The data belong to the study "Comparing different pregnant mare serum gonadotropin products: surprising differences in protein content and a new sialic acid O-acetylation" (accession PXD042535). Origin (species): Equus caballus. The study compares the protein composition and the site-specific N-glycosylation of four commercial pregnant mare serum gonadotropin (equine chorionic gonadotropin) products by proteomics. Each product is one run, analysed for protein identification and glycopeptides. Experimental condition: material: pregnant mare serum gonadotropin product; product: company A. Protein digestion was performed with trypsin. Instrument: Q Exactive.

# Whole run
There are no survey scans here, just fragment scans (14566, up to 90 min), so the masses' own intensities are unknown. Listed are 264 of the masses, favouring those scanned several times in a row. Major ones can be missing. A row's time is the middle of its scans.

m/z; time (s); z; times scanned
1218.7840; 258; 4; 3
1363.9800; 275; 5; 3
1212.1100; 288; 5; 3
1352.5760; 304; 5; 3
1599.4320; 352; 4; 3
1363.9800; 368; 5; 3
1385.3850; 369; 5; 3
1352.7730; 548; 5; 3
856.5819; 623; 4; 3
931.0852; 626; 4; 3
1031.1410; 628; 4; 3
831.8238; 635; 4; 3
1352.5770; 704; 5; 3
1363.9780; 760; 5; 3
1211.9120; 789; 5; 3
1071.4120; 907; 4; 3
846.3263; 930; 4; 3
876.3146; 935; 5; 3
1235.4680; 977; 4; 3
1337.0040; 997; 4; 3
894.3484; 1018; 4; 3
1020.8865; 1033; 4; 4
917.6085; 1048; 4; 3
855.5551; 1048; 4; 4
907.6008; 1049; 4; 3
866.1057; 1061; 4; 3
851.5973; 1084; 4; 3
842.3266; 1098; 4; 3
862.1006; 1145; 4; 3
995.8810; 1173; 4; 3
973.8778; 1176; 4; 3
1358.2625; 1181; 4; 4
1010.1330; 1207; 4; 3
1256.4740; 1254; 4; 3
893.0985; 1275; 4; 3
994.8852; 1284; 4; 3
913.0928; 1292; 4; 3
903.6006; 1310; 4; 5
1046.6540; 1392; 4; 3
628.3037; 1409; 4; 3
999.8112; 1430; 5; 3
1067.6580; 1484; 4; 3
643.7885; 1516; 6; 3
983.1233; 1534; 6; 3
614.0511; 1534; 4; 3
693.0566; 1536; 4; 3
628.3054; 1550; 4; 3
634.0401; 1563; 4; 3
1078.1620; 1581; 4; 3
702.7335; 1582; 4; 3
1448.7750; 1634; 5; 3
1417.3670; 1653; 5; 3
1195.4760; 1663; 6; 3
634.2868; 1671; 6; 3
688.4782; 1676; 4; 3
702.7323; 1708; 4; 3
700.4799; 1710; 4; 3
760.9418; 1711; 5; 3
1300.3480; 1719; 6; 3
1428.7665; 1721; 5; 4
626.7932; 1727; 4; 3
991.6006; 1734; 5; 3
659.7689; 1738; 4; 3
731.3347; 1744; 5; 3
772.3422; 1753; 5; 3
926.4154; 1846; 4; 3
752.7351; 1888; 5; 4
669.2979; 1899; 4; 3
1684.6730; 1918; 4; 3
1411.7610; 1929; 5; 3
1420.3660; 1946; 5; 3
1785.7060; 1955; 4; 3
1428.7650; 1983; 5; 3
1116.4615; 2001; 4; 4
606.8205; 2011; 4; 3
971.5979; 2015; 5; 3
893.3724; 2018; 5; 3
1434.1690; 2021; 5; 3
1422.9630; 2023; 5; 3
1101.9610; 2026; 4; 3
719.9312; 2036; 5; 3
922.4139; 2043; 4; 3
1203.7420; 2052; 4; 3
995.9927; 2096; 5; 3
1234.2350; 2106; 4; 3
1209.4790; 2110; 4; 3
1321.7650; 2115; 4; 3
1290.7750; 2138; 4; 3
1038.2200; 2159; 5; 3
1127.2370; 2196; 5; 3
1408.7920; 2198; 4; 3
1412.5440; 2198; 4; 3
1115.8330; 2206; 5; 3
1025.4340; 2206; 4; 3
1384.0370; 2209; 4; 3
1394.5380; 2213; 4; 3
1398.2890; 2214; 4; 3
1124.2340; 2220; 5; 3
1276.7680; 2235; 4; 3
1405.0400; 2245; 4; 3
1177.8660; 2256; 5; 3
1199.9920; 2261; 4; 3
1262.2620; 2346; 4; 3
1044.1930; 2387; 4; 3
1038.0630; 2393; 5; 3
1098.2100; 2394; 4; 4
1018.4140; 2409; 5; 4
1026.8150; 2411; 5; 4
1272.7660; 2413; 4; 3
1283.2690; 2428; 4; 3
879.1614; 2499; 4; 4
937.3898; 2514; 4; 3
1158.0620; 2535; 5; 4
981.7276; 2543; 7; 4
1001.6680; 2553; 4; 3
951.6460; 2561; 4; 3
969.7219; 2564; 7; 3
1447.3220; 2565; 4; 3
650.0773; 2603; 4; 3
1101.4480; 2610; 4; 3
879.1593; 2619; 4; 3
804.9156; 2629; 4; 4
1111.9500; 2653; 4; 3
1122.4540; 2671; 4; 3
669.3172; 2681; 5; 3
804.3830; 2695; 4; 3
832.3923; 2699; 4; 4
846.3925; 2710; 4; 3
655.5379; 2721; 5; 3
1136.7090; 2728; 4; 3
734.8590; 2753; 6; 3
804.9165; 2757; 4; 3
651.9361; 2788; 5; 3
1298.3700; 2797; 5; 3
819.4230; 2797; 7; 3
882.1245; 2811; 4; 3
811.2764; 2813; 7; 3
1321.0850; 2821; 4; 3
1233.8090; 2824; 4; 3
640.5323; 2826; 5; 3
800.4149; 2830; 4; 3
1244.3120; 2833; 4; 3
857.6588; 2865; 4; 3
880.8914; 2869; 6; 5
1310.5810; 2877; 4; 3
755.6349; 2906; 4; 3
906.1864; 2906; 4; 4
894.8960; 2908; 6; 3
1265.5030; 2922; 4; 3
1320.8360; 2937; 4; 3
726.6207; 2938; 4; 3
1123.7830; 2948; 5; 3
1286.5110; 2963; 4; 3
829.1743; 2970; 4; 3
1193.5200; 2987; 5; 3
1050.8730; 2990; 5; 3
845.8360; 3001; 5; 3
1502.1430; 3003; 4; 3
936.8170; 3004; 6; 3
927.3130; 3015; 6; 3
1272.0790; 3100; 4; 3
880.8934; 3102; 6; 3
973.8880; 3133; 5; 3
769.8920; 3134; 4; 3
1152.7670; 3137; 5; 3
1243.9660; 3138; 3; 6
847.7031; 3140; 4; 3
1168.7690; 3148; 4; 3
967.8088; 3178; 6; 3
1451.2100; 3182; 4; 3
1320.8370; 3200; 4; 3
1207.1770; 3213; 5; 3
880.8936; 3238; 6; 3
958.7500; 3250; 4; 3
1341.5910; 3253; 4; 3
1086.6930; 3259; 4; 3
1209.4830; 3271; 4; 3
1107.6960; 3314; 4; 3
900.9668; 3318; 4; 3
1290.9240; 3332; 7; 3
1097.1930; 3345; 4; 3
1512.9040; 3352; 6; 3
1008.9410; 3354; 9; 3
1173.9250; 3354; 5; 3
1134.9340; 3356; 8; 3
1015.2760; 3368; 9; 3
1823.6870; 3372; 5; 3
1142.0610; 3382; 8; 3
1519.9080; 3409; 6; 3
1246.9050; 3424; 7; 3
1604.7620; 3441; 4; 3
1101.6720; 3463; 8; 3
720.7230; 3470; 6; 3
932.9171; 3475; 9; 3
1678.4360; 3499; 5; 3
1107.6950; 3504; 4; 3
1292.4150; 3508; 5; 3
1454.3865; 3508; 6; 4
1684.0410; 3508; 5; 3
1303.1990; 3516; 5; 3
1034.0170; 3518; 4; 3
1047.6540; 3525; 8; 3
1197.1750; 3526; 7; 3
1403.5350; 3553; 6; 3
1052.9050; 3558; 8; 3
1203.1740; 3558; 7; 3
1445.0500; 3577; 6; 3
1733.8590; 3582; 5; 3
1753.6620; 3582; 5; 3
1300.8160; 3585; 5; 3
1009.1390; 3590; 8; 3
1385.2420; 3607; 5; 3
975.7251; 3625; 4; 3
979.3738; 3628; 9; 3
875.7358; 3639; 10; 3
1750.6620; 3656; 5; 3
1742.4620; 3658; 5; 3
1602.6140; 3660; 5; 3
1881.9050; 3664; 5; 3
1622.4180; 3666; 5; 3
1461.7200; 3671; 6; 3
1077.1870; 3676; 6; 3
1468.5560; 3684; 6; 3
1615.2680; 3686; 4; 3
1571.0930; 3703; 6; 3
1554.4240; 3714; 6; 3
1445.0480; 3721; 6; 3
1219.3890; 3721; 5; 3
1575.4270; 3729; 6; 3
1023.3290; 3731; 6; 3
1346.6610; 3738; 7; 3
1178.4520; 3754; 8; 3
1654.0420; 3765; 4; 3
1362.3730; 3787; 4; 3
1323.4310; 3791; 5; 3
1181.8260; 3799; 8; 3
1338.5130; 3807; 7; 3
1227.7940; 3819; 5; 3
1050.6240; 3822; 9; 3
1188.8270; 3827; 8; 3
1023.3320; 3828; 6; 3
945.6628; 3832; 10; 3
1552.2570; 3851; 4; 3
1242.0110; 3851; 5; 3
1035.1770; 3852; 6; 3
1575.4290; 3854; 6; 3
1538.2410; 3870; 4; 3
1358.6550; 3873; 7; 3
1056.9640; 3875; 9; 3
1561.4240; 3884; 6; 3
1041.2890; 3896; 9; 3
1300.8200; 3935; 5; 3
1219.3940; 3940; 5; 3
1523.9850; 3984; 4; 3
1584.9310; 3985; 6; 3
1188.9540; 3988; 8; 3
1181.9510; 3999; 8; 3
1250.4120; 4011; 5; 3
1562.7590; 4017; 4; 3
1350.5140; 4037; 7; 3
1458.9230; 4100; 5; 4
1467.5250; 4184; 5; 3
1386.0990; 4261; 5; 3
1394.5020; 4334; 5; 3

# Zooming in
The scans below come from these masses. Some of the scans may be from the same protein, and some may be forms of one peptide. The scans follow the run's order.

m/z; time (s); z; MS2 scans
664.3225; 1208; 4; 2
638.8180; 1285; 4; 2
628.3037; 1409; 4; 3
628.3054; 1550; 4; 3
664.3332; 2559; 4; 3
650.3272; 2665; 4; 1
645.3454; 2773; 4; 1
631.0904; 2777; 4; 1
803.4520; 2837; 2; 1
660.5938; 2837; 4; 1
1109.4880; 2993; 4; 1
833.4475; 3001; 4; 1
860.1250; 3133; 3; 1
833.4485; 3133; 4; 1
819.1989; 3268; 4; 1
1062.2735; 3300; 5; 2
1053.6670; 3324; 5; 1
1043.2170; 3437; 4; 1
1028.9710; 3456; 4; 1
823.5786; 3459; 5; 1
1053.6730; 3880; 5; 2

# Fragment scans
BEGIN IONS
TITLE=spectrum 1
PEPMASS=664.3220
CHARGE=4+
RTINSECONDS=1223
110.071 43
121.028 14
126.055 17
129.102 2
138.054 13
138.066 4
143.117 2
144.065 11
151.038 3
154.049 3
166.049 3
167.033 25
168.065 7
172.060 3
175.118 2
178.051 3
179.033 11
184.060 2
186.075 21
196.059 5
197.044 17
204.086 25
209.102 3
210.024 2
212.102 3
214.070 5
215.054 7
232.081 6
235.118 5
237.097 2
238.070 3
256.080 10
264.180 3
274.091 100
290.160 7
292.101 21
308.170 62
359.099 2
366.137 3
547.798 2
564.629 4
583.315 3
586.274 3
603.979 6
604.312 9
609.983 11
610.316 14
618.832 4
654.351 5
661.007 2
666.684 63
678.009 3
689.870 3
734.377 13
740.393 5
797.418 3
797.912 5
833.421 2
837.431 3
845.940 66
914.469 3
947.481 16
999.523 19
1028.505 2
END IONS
Best match: VAHPNT(+656.23)AAAAGPVVRPC(+57.02)PGR - 90%
Annotated peaks: 110.071 = imm H; 138.054 = HexNAc fragment; 143.117 = a2; 144.065 = HexNAc fragment; 168.065 = HexNAc-2H2O; 175.118 = y1; 186.075 = HexNAc-H2O; 204.086 = HexNAc; 209.102 = internal AH; 212.102 = internal PN; 235.118 = internal HP; 274.091 = NeuAc-H2O; 290.160 = b3-18; 292.101 = NeuAc; 308.170 = b3; 366.137 = HexHexNAc; 547.798 = y10^2; 583.315 = y11^2; 586.274 = y5; 609.983 = y18^3; 610.316 = y12-17^2; 618.832 = y12^2; 654.351 = y13^2; 666.684 = Y0^3; 689.870 = y14^2; 734.377 = Y1^3; 740.393 = y15^2; 797.418 = y16^2; 797.912 = y16^2 13C; 833.421 = b9; 837.431 = y17-17^2; 845.940 = y17^2; 914.469 = y18^2; 999.523 = Y0^2

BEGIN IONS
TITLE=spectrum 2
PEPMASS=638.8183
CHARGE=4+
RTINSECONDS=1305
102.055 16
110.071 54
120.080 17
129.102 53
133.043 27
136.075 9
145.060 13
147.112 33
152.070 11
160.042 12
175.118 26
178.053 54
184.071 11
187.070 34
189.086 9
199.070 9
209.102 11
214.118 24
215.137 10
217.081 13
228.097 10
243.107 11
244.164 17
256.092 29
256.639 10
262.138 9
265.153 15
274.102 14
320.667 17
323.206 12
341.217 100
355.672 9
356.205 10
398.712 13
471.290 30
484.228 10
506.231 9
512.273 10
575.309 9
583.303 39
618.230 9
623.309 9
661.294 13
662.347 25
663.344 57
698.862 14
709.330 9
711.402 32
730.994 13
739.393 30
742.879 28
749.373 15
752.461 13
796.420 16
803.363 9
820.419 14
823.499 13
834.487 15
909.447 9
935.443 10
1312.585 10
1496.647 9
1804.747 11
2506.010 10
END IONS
Best match: RHAFAGVGSGESASGEAFHVEKPPK - 90%
Annotated peaks: 102.055 = imm E; 110.071 = imm H; 120.080 = imm F; 129.102 = y1-18; 147.112 = y1; 214.118 = b6^3; 244.164 = y2; 256.092 = internal SGE-18; 256.639 = b4^2; 274.102 = internal SGE; 320.667 = b6^2; 323.206 = y3-18; 341.217 = y3; 398.712 = b8^2; 512.273 = b4; 583.303 = b5; 623.309 = b6-17; 663.344 = y12^2; 698.862 = y13^2; 711.402 = a7; 739.393 = b7; 796.420 = b8; 834.487 = y7

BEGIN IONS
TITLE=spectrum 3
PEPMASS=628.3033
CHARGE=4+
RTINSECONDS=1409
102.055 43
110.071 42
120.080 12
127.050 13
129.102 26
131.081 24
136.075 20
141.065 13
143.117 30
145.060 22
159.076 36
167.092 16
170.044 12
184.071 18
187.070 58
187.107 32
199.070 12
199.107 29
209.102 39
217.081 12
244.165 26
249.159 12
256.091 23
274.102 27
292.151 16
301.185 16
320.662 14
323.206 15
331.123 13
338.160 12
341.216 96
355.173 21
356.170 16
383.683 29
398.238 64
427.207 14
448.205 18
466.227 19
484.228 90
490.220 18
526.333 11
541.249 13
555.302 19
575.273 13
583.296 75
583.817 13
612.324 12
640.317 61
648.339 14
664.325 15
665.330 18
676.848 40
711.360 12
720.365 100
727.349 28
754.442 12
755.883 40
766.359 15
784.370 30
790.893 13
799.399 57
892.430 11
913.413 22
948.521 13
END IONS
Best match: HAFAGVGSGESASGEAFHVEK(+114.03)PPK - 85%; or other - 15%
Annotated peaks: 102.055 = imm E; 110.071 = imm H; 120.080 = imm F; 127.050 = internal GS-18; 129.102 = y1-18; 131.081 = internal SA-28; 141.065 = internal SA-18; 145.060 = internal GS; 159.076 = internal SA; 187.070 = internal GE; 199.070 = internal ES-18; 209.102 = b2; 217.081 = internal ES; 244.165 = y2; 256.091 = internal SGE-18; 274.102 = internal SGE; 292.151 = b6^2; 320.662 = b7^2; 323.206 = y3-18; 331.123 = internal GSGE; 338.160 = b3-18; 341.216 = y3; 355.173 = b8-18^2; 356.170 = b3; 383.683 = b9-18^2; 427.207 = b4; 448.205 = b10-18^2; 484.228 = b5; 555.302 = a6; 583.296 = b6; 583.817 = y9^2; 612.324 = a7; 640.317 = b7; 648.339 = y10^2; 676.848 = y11^2; 711.360 = y12-18^2; 720.365 = y12^2; 727.349 = b8; 755.883 = y13^2; 766.359 = b9-18; 784.370 = b9; 799.399 = y14^2; 892.430 = y16^2; 913.413 = b10

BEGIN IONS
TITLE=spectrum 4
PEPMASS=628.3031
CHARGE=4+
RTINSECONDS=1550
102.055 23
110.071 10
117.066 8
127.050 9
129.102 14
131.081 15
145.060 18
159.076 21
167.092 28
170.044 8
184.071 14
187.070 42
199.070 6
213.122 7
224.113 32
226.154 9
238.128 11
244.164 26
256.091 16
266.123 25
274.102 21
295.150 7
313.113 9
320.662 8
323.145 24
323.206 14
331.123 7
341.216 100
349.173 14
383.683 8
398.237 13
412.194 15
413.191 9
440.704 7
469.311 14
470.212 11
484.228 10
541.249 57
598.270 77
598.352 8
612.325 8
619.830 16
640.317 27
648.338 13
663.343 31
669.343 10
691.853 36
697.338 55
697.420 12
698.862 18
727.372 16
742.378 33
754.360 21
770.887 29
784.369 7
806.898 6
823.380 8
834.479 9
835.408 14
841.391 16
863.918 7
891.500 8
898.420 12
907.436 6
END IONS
Best match: not identified

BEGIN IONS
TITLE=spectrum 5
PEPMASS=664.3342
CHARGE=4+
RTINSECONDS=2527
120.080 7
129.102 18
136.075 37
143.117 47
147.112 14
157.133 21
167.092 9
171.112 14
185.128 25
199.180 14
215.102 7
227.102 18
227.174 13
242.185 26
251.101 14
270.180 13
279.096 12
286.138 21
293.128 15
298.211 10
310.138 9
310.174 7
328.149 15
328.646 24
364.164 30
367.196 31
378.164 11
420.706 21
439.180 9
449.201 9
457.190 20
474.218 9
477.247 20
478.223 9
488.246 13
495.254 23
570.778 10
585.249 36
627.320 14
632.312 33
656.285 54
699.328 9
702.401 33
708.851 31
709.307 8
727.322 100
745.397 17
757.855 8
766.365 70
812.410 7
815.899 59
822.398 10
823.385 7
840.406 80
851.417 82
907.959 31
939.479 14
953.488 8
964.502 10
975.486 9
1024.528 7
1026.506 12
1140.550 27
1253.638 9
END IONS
Best match: unassigned

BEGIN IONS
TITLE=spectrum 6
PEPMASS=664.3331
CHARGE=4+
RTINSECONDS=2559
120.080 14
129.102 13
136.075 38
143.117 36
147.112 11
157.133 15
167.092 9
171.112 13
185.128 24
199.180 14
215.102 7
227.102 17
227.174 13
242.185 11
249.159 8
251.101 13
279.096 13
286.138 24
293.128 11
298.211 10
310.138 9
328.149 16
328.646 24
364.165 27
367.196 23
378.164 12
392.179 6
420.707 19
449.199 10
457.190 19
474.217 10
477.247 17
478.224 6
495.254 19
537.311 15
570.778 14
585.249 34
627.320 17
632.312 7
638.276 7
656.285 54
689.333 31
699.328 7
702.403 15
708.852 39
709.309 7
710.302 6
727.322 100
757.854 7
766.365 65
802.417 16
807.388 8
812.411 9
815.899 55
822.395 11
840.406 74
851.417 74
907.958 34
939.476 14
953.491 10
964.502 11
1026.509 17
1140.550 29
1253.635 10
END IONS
Best match: no confident match

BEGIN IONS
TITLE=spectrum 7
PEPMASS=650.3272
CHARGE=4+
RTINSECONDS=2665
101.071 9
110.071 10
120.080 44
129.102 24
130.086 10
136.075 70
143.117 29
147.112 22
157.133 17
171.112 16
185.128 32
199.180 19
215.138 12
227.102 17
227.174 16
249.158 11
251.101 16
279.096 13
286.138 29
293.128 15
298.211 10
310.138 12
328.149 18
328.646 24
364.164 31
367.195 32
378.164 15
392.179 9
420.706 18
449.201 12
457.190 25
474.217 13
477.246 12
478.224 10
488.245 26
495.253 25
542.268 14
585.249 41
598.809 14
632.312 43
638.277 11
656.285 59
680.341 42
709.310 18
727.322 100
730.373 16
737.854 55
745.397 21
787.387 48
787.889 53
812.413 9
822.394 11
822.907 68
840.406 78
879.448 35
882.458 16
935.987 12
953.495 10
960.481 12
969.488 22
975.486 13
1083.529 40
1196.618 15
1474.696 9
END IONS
Best match: ESIHSIQGSIVSPHTAATNGGYSRK at M+1 - 15%; or ESIHSIQ(+0.98)GSIVSPHTAATNGGYSRK - 15%; or other - 70%
Annotated peaks for the first candidate: 101.071 = imm Q; 110.071 = imm H; 129.102 = y1-18; 130.086 = y1-17; 136.075 = imm Y; 147.112 = y1; 477.246 = y9^2; 680.341 = y13^2; 787.387 = b15^2; 787.889 = b15^2 13C; 822.907 = b16^2; 882.458 = y8; 953.495 = y9

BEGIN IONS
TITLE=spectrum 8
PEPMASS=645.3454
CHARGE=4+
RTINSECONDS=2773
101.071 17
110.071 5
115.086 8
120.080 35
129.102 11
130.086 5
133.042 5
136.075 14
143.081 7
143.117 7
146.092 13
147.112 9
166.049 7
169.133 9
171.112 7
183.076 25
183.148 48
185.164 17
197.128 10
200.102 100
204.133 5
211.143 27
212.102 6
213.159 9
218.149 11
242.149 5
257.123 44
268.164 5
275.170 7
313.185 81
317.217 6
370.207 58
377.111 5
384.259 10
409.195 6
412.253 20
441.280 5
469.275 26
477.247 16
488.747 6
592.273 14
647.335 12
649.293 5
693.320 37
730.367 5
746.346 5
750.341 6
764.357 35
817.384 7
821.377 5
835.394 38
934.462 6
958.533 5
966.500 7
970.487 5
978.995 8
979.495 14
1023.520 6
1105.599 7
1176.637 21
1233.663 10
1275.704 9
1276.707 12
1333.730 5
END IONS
Best match: AQLVPLPVSVH(+57.02)VEFAVAATDC(+57.02)VAK - 55%; or AQLVPLPVSVHVE(+57.02)FAVAATDC(+57.02)VAK - 5%; or other - 40%
Annotated peaks for the first candidate: 101.071 = imm Q; 110.071 = imm H; 115.086 = internal AA-28; 120.080 = imm F; 129.102 = y1-18; 130.086 = y1-17; 133.042 = imm C(cam); 143.081 = internal AA; 143.117 = internal AV-28; 147.112 = y1; 169.133 = internal VP-28; 171.112 = internal AV; 183.076 = b2-17; 183.148 = internal PL-28; 185.164 = internal LV-28; 197.128 = internal VP; 200.102 = b2; 211.143 = internal PL; 213.159 = internal LV; 218.149 = y2; 242.149 = internal QL; 313.185 = b3; 317.217 = y3; 377.111 = internal TDC(+57.02); 384.259 = a4; 409.195 = y8-18^2; 412.253 = b4; 477.247 = y4; 592.273 = y5; 693.320 = y6; 746.346 = y7-18; 764.357 = y7; 817.384 = y8-18; 835.394 = y8; 934.462 = y9; 970.487 = y18-17^2; 978.995 = y18^2; 979.495 = y18^2 13C

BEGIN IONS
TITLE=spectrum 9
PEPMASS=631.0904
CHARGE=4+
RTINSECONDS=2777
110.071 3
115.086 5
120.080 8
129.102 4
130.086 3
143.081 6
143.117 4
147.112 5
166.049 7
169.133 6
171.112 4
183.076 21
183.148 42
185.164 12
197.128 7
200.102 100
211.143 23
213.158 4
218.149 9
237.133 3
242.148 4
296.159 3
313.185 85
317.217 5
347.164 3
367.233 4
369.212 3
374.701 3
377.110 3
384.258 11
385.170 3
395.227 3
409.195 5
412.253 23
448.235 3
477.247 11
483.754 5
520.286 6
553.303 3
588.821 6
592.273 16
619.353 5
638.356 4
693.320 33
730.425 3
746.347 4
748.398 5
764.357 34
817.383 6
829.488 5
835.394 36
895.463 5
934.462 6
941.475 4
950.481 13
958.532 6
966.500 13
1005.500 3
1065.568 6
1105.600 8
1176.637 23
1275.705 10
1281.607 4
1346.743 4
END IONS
Best match: AQLVPLPVSVHVEFAVAATDC(+57.02)VAK - 99%
Annotated peaks: 110.071 = imm H; 115.086 = internal AA-28; 120.080 = imm F; 129.102 = y1-18; 130.086 = y1-17; 143.081 = internal AA; 143.117 = internal AV-28; 147.112 = y1; 169.133 = internal VP-28; 171.112 = internal AV; 183.076 = b2-17; 183.148 = internal PL-28; 185.164 = internal LV-28; 197.128 = internal VP; 200.102 = b2; 211.143 = internal PL; 213.158 = internal LV; 218.149 = y2; 237.133 = internal VH; 242.148 = internal QL; 296.159 = b3-17; 313.185 = b3; 317.217 = y3; 347.164 = y6^2; 377.110 = internal TDC(+57.02); 384.258 = a4; 395.227 = b4-17; 409.195 = y8-18^2; 412.253 = b4; 477.247 = y4; 520.286 = internal PVSVH; 592.273 = y5; 619.353 = internal PVSVHV; 693.320 = y6; 746.347 = y7-18; 764.357 = y7; 817.383 = y8-18; 835.394 = y8; 934.462 = y9; 941.475 = y18-18^2; 950.481 = y18^2; 1005.500 = y10; 1281.607 = y12

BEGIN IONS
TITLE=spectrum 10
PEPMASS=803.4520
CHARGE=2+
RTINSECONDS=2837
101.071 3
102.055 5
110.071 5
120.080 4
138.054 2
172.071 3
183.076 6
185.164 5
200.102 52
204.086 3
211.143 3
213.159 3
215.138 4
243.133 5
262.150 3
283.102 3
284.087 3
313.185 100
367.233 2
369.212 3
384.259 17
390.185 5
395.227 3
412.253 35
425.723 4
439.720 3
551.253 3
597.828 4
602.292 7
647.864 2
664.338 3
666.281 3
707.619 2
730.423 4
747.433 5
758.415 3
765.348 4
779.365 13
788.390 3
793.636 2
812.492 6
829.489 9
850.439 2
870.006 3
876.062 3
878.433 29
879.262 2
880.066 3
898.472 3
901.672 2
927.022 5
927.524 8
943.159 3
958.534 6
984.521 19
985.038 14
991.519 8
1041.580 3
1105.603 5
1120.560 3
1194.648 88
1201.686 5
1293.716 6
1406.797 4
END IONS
Against scan 9, the neutral mass is about 915.44 Da lighter. Shared peaks include that scan's b2, b3 and b4.
Best match: AQLVPLPVSVHVEFA - 90%
Annotated peaks: 101.071 = imm Q; 102.055 = imm E; 110.071 = imm H; 120.080 = imm F; 183.076 = b2-17; 185.164 = internal LV-28; 200.102 = b2; 211.143 = internal PL; 213.159 = internal LV; 313.185 = b3; 384.259 = a4; 395.227 = b4-17; 412.253 = b4; 597.828 = y11^2; 602.292 = y5; 788.390 = y7; 1194.648 = y11; 1293.716 = y12; 1406.797 = y13

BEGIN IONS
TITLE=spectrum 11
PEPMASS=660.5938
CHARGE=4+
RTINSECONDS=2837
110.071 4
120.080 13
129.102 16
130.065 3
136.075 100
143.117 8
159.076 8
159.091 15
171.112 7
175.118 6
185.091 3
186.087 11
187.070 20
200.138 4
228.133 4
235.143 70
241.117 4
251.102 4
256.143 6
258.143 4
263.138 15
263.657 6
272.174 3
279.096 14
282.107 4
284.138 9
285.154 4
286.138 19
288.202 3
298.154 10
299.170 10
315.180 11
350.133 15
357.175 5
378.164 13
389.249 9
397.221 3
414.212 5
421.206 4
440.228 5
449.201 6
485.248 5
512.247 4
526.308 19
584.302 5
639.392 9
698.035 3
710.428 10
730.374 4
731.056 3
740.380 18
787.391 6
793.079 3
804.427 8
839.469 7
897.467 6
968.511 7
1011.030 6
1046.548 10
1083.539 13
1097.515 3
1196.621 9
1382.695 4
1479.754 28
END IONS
Best match: VYDAVANLWKPWLDEEAIHTLR - 99%
Annotated peaks: 110.071 = imm H; 136.075 = imm Y; 143.117 = internal AV-28; 159.076 = internal DA-28; 159.091 = imm W; 171.112 = internal AV; 175.118 = y1; 186.087 = internal AN; 187.070 = internal DA; 200.138 = internal NL-28; 228.133 = internal NL; 235.143 = a2; 251.102 = internal YD-28; 256.143 = internal PW-28; 263.138 = b2; 263.657 = y4^2; 279.096 = internal YD; 284.138 = internal PW; 285.154 = internal VAN; 286.138 = internal DAV; 288.202 = y2; 299.170 = internal ANL; 315.180 = internal WK; 350.133 = internal YDA; 357.175 = internal DAVA; 378.164 = b3; 389.249 = y3; 397.221 = internal PWL; 414.212 = internal NLW; 421.206 = a4; 449.201 = b4; 485.248 = internal ANLW; 512.247 = internal PWLD; 526.308 = y4; 639.392 = y5; 698.035 = y17^3; 710.428 = y6; 731.056 = y18^3; 740.380 = y12^2; 793.079 = y20^3; 804.427 = y13^2; 839.469 = y7; 897.467 = y14^2; 968.511 = y8; 1011.030 = y16^2; 1046.548 = y17^2; 1083.539 = y9; 1196.621 = y10; 1382.695 = y11; 1479.754 = y12

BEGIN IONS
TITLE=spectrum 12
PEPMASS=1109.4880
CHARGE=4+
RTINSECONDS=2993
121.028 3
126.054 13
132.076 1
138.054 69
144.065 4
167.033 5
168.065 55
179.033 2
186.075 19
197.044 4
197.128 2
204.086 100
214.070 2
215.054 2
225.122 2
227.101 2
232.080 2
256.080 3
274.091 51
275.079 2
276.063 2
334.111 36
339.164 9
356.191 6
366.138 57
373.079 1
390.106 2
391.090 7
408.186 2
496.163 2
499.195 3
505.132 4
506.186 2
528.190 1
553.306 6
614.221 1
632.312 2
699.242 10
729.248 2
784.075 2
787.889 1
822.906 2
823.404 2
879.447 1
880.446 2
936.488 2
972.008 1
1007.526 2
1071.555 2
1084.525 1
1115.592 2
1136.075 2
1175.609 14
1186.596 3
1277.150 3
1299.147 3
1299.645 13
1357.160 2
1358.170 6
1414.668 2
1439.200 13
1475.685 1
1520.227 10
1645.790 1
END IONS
Best match: no reliable match

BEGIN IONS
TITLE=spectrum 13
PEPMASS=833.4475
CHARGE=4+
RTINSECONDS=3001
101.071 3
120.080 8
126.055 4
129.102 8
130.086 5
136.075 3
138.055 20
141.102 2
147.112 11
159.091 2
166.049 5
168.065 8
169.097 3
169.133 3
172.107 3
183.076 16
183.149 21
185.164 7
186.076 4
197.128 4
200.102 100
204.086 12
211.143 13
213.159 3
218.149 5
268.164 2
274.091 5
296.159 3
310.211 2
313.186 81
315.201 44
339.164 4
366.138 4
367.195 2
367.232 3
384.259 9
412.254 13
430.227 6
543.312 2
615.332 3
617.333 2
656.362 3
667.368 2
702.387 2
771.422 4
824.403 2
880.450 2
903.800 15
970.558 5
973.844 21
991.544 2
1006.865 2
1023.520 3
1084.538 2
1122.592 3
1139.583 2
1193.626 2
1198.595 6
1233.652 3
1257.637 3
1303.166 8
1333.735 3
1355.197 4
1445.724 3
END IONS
Best match: AQLVPLPVSVH(+57.02)VEFAVAATDC(+57.02)VAKEVIDPAK - 30%; or other - 70%
Annotated peaks: 101.071 = imm Q; 120.080 = imm F; 129.102 = y1-18; 130.086 = y1-17; 141.102 = internal PA-28; 147.112 = y1; 169.097 = internal PA; 169.133 = internal VP-28; 172.107 = a2; 183.076 = b2-17; 183.149 = internal PL-28; 185.164 = internal LV-28; 197.128 = internal VP; 200.102 = b2; 211.143 = internal PL; 213.159 = internal LV; 218.149 = y2; 296.159 = b3-17; 310.211 = internal LVP; 313.186 = b3; 315.201 = y3; 384.259 = a4; 412.254 = b4; 430.227 = y4; 543.312 = y5; 615.332 = y11^2; 771.422 = y7; 903.800 = y25^3; 970.558 = y9; 973.844 = y27^3; 1006.865 = y28^3; 1355.197 = y25^2; 1445.724 = y13

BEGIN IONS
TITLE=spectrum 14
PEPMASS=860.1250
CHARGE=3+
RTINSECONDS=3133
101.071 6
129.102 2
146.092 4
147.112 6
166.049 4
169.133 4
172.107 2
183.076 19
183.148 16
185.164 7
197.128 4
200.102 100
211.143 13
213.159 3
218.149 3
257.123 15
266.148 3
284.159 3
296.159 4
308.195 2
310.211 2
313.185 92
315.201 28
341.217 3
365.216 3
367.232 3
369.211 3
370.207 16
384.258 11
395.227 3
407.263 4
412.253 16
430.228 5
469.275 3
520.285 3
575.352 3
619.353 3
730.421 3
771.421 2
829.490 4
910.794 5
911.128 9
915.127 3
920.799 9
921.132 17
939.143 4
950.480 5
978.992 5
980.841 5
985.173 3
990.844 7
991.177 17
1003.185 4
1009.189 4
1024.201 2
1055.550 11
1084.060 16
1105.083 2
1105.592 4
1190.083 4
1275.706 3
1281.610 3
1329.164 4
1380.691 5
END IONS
Best match: AQLVPLPVSVH(+57.02)VEFAVAATDC(+57.02)VAK - 35%; or other - 65%
Annotated peaks: 101.071 = imm Q; 129.102 = y1-18; 147.112 = y1; 169.133 = internal VP-28; 172.107 = a2; 183.076 = b2-17; 183.148 = internal PL-28; 185.164 = internal LV-28; 197.128 = internal VP; 200.102 = b2; 211.143 = internal PL; 213.159 = internal LV; 218.149 = y2; 266.148 = internal PVS-18; 284.159 = internal PVS; 296.159 = b3-17; 308.195 = internal PLP; 310.211 = internal LVP; 313.185 = b3; 341.217 = internal QLV; 384.258 = a4; 395.227 = b4-17; 407.263 = internal VPLP; 412.253 = b4; 978.992 = y18^2; 1084.060 = y20^2; 1281.610 = y12

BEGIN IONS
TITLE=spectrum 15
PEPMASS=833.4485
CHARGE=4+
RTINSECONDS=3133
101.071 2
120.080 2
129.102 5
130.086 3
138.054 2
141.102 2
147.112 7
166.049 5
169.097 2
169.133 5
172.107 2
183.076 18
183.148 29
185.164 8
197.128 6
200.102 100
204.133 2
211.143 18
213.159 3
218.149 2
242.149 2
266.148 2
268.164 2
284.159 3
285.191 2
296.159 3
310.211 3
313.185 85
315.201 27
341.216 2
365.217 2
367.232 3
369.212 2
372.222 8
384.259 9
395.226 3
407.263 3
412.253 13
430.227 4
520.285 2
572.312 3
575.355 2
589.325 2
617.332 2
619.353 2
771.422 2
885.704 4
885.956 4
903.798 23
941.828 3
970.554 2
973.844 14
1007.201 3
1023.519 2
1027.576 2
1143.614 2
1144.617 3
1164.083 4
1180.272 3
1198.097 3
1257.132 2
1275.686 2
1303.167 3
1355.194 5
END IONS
Best match: AQLVPLPVSVH(+57.02)VEFAVAATDC(+57.02)VAKEVIDPAK - 25%; or AQLVPLPVSVHVEFAVAATDC(+57.02)VAK(+57.02)EVIDPAK - 5%; or other - 70%
Annotated peaks for the first candidate: 101.071 = imm Q; 120.080 = imm F; 129.102 = y1-18; 130.086 = y1-17; 141.102 = internal PA-28; 147.112 = y1; 169.097 = internal PA; 169.133 = internal VP-28; 172.107 = a2; 183.076 = b2-17; 183.148 = internal PL-28; 185.164 = internal LV-28; 197.128 = internal VP; 200.102 = b2; 211.143 = internal PL; 213.159 = internal LV; 218.149 = y2; 242.149 = internal QL; 266.148 = internal PVS-18; 284.159 = internal PVS; 285.191 = a3; 296.159 = b3-17; 310.211 = internal LVP; 313.185 = b3; 315.201 = y3; 341.216 = internal QLV; 384.259 = a4; 395.226 = b4-17; 407.263 = internal VPLP; 412.253 = b4; 430.227 = y4; 771.422 = y7; 903.798 = y25^3; 970.554 = y9; 973.844 = y27^3; 1164.083 = y21^2; 1257.132 = y23^2; 1355.194 = y25^2

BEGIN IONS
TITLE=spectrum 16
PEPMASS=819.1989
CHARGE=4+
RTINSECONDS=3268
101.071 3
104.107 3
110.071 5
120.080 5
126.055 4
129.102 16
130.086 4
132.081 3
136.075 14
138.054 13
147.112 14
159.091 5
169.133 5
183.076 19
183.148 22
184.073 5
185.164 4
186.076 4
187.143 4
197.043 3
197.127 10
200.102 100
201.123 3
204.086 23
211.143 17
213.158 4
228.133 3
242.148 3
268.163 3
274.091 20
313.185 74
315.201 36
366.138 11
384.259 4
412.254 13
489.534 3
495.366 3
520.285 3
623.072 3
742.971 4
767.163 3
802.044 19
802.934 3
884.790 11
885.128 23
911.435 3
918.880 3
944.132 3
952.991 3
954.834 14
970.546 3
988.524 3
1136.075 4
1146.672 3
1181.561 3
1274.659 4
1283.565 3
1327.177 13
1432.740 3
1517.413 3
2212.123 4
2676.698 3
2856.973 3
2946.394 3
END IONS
Relative to scan 9, the neutral mass is about 752.43 Da heavier. The peaks in common include that scan's b2, b3, b4 and y1.
Best match: AQLVPLPVSVHVEFAVAATDC(+57.02)VAKEVIDPAK - 90%
Annotated peaks: 101.071 = imm Q; 110.071 = imm H; 120.080 = imm F; 129.102 = y1-18; 130.086 = y1-17; 147.112 = y1; 169.133 = internal VP-28; 183.076 = b2-17; 183.148 = internal PL-28; 185.164 = internal LV-28; 197.127 = internal VP; 200.102 = b2; 201.123 = y2-17; 211.143 = internal PL; 213.158 = internal LV; 242.148 = internal QL; 313.185 = b3; 315.201 = y3; 384.259 = a4; 412.254 = b4; 520.285 = internal PVSVH; 884.790 = y25^3; 885.128 = y25^3 13C; 952.991 = y18^2; 954.834 = y27^3; 970.546 = y9

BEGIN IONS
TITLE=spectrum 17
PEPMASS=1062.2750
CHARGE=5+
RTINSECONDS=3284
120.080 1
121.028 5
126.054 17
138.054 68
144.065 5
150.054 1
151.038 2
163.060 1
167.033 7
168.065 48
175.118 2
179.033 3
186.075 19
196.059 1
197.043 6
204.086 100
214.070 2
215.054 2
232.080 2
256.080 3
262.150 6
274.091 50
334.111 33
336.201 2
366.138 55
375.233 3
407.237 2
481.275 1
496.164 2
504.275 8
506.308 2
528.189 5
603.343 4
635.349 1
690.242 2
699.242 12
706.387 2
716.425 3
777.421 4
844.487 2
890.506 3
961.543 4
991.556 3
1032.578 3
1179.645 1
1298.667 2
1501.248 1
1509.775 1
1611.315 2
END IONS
Best match: VVHAVEAALAAFNAQNNGSYFQLVEISR carrying about 2288 Da of N-glycan of unsettled composition, taking the precursor as the M+1 isotope peak - 90%
Annotated peaks: 120.080 = imm F; 138.054 = HexNAc fragment; 144.065 = HexNAc fragment; 168.065 = HexNAc-2H2O; 175.118 = y1; 186.075 = HexNAc-H2O; 204.086 = HexNAc; 262.150 = y2; 274.091 = NeuAc-H2O; 336.201 = b3; 366.138 = HexHexNAc; 375.233 = y3; 407.237 = b4; 481.275 = b10^2; 504.275 = y4; 506.308 = b5; 528.189 = Hex2HexNAc; 603.343 = y5; 635.349 = b6; 706.387 = b7; 716.425 = y6; 777.421 = b8; 844.487 = y7; 890.506 = b9; 961.543 = b10; 991.556 = y8; 1032.578 = b11; 1179.645 = b12; 1298.667 = y11; 1509.775 = Y0^2; 1611.315 = Y1^2

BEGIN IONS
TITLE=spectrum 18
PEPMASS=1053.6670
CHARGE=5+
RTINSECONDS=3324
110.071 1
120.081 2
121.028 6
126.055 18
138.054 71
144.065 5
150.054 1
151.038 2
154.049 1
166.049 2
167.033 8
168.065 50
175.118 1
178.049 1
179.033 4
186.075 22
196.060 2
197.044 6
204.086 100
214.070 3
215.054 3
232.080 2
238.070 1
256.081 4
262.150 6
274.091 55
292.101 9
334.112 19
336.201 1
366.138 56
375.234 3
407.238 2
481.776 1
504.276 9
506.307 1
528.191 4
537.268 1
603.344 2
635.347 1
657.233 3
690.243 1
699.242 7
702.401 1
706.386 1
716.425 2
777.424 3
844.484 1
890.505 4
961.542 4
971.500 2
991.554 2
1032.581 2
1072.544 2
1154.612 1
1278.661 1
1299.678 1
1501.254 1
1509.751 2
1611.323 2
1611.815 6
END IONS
Best match: not identified

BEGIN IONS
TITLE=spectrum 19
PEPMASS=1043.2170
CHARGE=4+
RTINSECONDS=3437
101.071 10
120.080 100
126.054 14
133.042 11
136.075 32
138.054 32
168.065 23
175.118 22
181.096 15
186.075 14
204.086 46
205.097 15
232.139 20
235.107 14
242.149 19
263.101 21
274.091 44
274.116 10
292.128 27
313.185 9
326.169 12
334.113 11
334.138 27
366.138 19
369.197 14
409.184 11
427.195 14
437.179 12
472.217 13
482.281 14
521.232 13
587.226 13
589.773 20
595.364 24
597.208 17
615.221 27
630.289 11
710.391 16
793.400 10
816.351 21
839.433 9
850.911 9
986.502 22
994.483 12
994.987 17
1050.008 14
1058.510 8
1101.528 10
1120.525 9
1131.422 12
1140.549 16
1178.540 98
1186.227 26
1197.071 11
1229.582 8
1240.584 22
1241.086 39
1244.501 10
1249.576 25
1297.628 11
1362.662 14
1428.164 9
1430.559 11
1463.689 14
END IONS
Best match: FGSYC(+57.02)PTTC(+57.02)GIADFLSNYQTSVDKDLQDFEDILH(+57.02)R - 75%; or other - 25%
Annotated peaks: 101.071 = imm Q; 120.080 = imm F; 133.042 = imm C(cam); 136.075 = imm Y; 175.118 = y1; 205.097 = b2; 235.107 = internal DF-28; 242.149 = internal LQ; 263.101 = internal DF; 274.116 = b3-18; 292.128 = b3; 334.138 = internal ADF; 369.197 = y2; 437.179 = b4-18; 482.281 = y3; 587.226 = a5; 595.364 = y4; 597.208 = b5-18; 615.221 = b5; 630.289 = internal PTTC(+57.02)GI; 710.391 = y5; 793.400 = y12^2; 839.433 = y6; 850.911 = y13^2; 986.502 = y7; 994.483 = y16^2; 994.987 = y16^2 13C; 1050.008 = y17-17^2; 1058.510 = y17^2; 1101.528 = y8; 1131.422 = b10; 1197.071 = y19^2; 1229.582 = y9; 1240.584 = y20^2; 1241.086 = y20^2 13C; 1244.501 = b11; 1428.164 = y23^2; 1430.559 = b13; 1463.689 = y24^2

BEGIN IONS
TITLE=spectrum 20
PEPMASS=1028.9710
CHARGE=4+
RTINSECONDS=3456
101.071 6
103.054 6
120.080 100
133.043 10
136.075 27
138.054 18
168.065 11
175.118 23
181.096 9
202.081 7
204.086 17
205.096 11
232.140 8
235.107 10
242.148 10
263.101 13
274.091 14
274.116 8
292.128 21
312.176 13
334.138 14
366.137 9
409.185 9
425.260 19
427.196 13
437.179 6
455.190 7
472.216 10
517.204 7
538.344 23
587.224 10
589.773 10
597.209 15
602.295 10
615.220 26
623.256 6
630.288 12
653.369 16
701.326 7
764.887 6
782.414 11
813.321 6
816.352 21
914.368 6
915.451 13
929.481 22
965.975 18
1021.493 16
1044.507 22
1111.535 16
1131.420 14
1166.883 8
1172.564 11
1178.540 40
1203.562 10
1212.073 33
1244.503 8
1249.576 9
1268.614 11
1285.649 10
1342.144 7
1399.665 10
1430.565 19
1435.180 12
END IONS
Best match: FGSYC(+57.02)PTTC(+57.02)GIADFLSNYQTSVDKDLQDFEDILHR - 99%
Annotated peaks: 101.071 = imm Q; 120.080 = imm F; 133.043 = imm C(cam); 136.075 = imm Y; 175.118 = y1; 202.081 = internal SN; 205.096 = b2; 235.107 = internal DF-28; 242.148 = internal LQ; 263.101 = internal DF; 274.116 = b3-18; 292.128 = b3; 312.176 = y2; 334.138 = internal ADF; 425.260 = y3; 427.196 = a4; 437.179 = b4-18; 455.190 = b4; 517.204 = internal PTTC(+57.02)G; 538.344 = y4; 587.224 = a5; 597.209 = b5-18; 615.220 = b5; 630.288 = internal PTTC(+57.02)GI; 653.369 = y5; 764.887 = y12^2; 782.414 = y6; 813.321 = b7; 914.368 = b8; 915.451 = y15^2; 929.481 = y7; 965.975 = y16^2; 1021.493 = y17-17^2; 1044.507 = y8; 1111.535 = y18^2; 1131.420 = b10; 1166.883 = y30^3; 1172.564 = y9; 1203.562 = y20-17^2; 1212.073 = y20^2; 1244.503 = b11; 1268.614 = y21^2; 1285.649 = y10; 1342.144 = y22^2; 1399.665 = y23^2; 1430.565 = b13; 1435.180 = y24^2

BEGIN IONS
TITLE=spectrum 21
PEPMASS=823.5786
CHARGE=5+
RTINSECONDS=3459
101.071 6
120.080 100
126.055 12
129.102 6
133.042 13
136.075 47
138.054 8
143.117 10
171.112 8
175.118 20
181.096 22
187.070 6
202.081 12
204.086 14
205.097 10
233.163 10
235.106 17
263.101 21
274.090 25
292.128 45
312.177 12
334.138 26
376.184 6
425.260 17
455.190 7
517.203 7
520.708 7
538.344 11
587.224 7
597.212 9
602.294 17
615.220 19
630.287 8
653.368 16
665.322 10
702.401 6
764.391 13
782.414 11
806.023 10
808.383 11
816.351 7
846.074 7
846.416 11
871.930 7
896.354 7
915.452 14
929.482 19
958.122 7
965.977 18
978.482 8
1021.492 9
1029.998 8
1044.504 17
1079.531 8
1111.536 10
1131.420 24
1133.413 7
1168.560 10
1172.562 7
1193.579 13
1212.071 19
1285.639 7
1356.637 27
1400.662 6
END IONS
Best match: FGSYC(+57.02)PTTC(+57.02)GIADFLSNYQTSVDKDLQDFEDILHR at M+1 - 99%
Annotated peaks: 101.071 = imm Q; 120.080 = imm F; 133.042 = imm C(cam); 136.075 = imm Y; 143.117 = internal GI-28; 171.112 = internal GI; 175.118 = y1; 187.070 = internal AD; 202.081 = internal SN; 205.097 = b2; 235.106 = internal DF-28; 263.101 = internal DF; 292.128 = b3; 312.177 = y2; 334.138 = internal ADF; 376.184 = internal DFL; 425.260 = y3; 455.190 = b4; 517.203 = internal PTTC(+57.02)G; 538.344 = y4; 587.224 = a5; 597.212 = b5-18; 615.220 = b5; 630.287 = internal PTTC(+57.02)GI; 653.368 = y5; 782.414 = y6; 808.383 = y20^3; 846.074 = y21^3; 846.416 = y21^3 13C; 871.930 = y14^2; 896.354 = b8-18; 915.452 = y15^2; 929.482 = y7; 965.977 = y16^2; 1021.492 = y17-17^2; 1029.998 = y17^2; 1044.504 = y8; 1111.536 = y18^2; 1131.420 = b10; 1168.560 = y19^2; 1172.562 = y9; 1212.071 = y20^2; 1285.639 = y10; 1400.662 = y11

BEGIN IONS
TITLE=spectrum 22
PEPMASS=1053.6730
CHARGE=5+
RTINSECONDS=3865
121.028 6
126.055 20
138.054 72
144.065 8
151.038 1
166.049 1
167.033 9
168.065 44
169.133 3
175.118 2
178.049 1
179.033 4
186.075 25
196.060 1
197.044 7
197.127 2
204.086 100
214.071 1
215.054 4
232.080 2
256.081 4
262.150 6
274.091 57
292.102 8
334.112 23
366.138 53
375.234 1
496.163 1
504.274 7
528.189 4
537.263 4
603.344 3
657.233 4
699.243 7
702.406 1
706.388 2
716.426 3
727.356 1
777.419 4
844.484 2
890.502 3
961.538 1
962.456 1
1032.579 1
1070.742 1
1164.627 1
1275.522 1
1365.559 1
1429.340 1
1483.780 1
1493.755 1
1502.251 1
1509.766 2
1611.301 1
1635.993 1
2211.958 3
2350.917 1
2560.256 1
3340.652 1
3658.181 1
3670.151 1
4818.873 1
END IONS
Best match: VVHAVEAALAAFNAQNN(+2245.80)GSYFQLVEISR - 90%
Annotated peaks: 138.054 = HexNAc fragment; 144.065 = HexNAc fragment; 168.065 = HexNAc-2H2O; 175.118 = y1; 186.075 = HexNAc-H2O; 204.086 = HexNAc; 262.150 = y2; 274.091 = NeuAc-H2O; 292.102 = NeuAc; 366.138 = HexHexNAc; 375.234 = y3; 504.274 = y4; 528.189 = Hex2HexNAc; 603.344 = y5; 657.233 = HexHexNAcNeuAc; 706.388 = b7; 716.426 = y6; 777.419 = b8; 844.484 = y7; 890.502 = b9; 961.538 = b10; 1032.579 = b11; 1509.766 = Y0^2; 1611.301 = Y1^2

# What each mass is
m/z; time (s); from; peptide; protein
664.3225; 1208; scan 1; VAHPNT(+656.23)AAAAGPVVRPC(+57.02)PGR; AHSG
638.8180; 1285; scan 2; RHAFAGVGSGESASGEAFHVEKPPK; AHSG
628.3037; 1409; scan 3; HAFAGVGSGESASGEAFHVEK(+114.03)PPK; AHSG
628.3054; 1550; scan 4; not assigned; -
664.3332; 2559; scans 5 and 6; not assigned; -
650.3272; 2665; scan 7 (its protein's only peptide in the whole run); ESIHSIQGSIVSPHTAATNGGYSRK at M+1 (only a guess); CFAP276, if the peptide is right (rests on one peptide)
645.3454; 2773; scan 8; AQLVPLPVSVH(+57.02)VEFAVAATDC(+57.02)VAK (uncertain); AHSG, if the peptide is right
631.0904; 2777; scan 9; AQLVPLPVSVHVEFAVAATDC(+57.02)VAK; AHSG
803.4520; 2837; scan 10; AQLVPLPVSVHVEFA; AHSG
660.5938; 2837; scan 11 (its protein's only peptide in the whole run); VYDAVANLWKPWLDEEAIHTLR; SMPDL3A (rests on one peptide)
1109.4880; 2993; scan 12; not assigned; -
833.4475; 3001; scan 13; AQLVPLPVSVH(+57.02)VEFAVAATDC(+57.02)VAKEVIDPAK (only a guess); AHSG, if the peptide is right
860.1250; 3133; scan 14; AQLVPLPVSVH(+57.02)VEFAVAATDC(+57.02)VAK (only a guess); AHSG, if the peptide is right
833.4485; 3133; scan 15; AQLVPLPVSVH(+57.02)VEFAVAATDC(+57.02)VAKEVIDPAK (only a guess); AHSG, if the peptide is right
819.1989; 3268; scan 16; AQLVPLPVSVHVEFAVAATDC(+57.02)VAKEVIDPAK; AHSG
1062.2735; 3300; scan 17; VVHAVEAALAAFNAQNNGSYFQLVEISR, glycosylated (about 2288 Da of glycan, composition uncertain), taking the precursor as the M+1 isotope peak; AHSG
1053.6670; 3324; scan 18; not assigned; -
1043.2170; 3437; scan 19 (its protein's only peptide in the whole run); FGSYC(+57.02)PTTC(+57.02)GIADFLSNYQTSVDKDLQDFEDILH(+57.02)R (uncertain); FGG, if the peptide is right (rests on one peptide)
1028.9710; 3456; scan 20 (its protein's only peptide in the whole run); FGSYC(+57.02)PTTC(+57.02)GIADFLSNYQTSVDKDLQDFEDILHR; FGG (rests on one peptide)
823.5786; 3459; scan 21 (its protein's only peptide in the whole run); FGSYC(+57.02)PTTC(+57.02)GIADFLSNYQTSVDKDLQDFEDILHR at M+1; FGG (rests on one peptide)
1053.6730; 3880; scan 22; VVHAVEAALAAFNAQNN(+2245.80)GSYFQLVEISR; AHSG

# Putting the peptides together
- Scans 1, 2, 3, 9, 10, 16, 17 and 22: 7 peptides of Alpha-2-HS-glycoprotein (AHSG, A0A5F5Q0V8). These scans cover residues 159-217 and 313-357 of its 363 residues. Scans 8, 13, 14 and 15 may belong here too.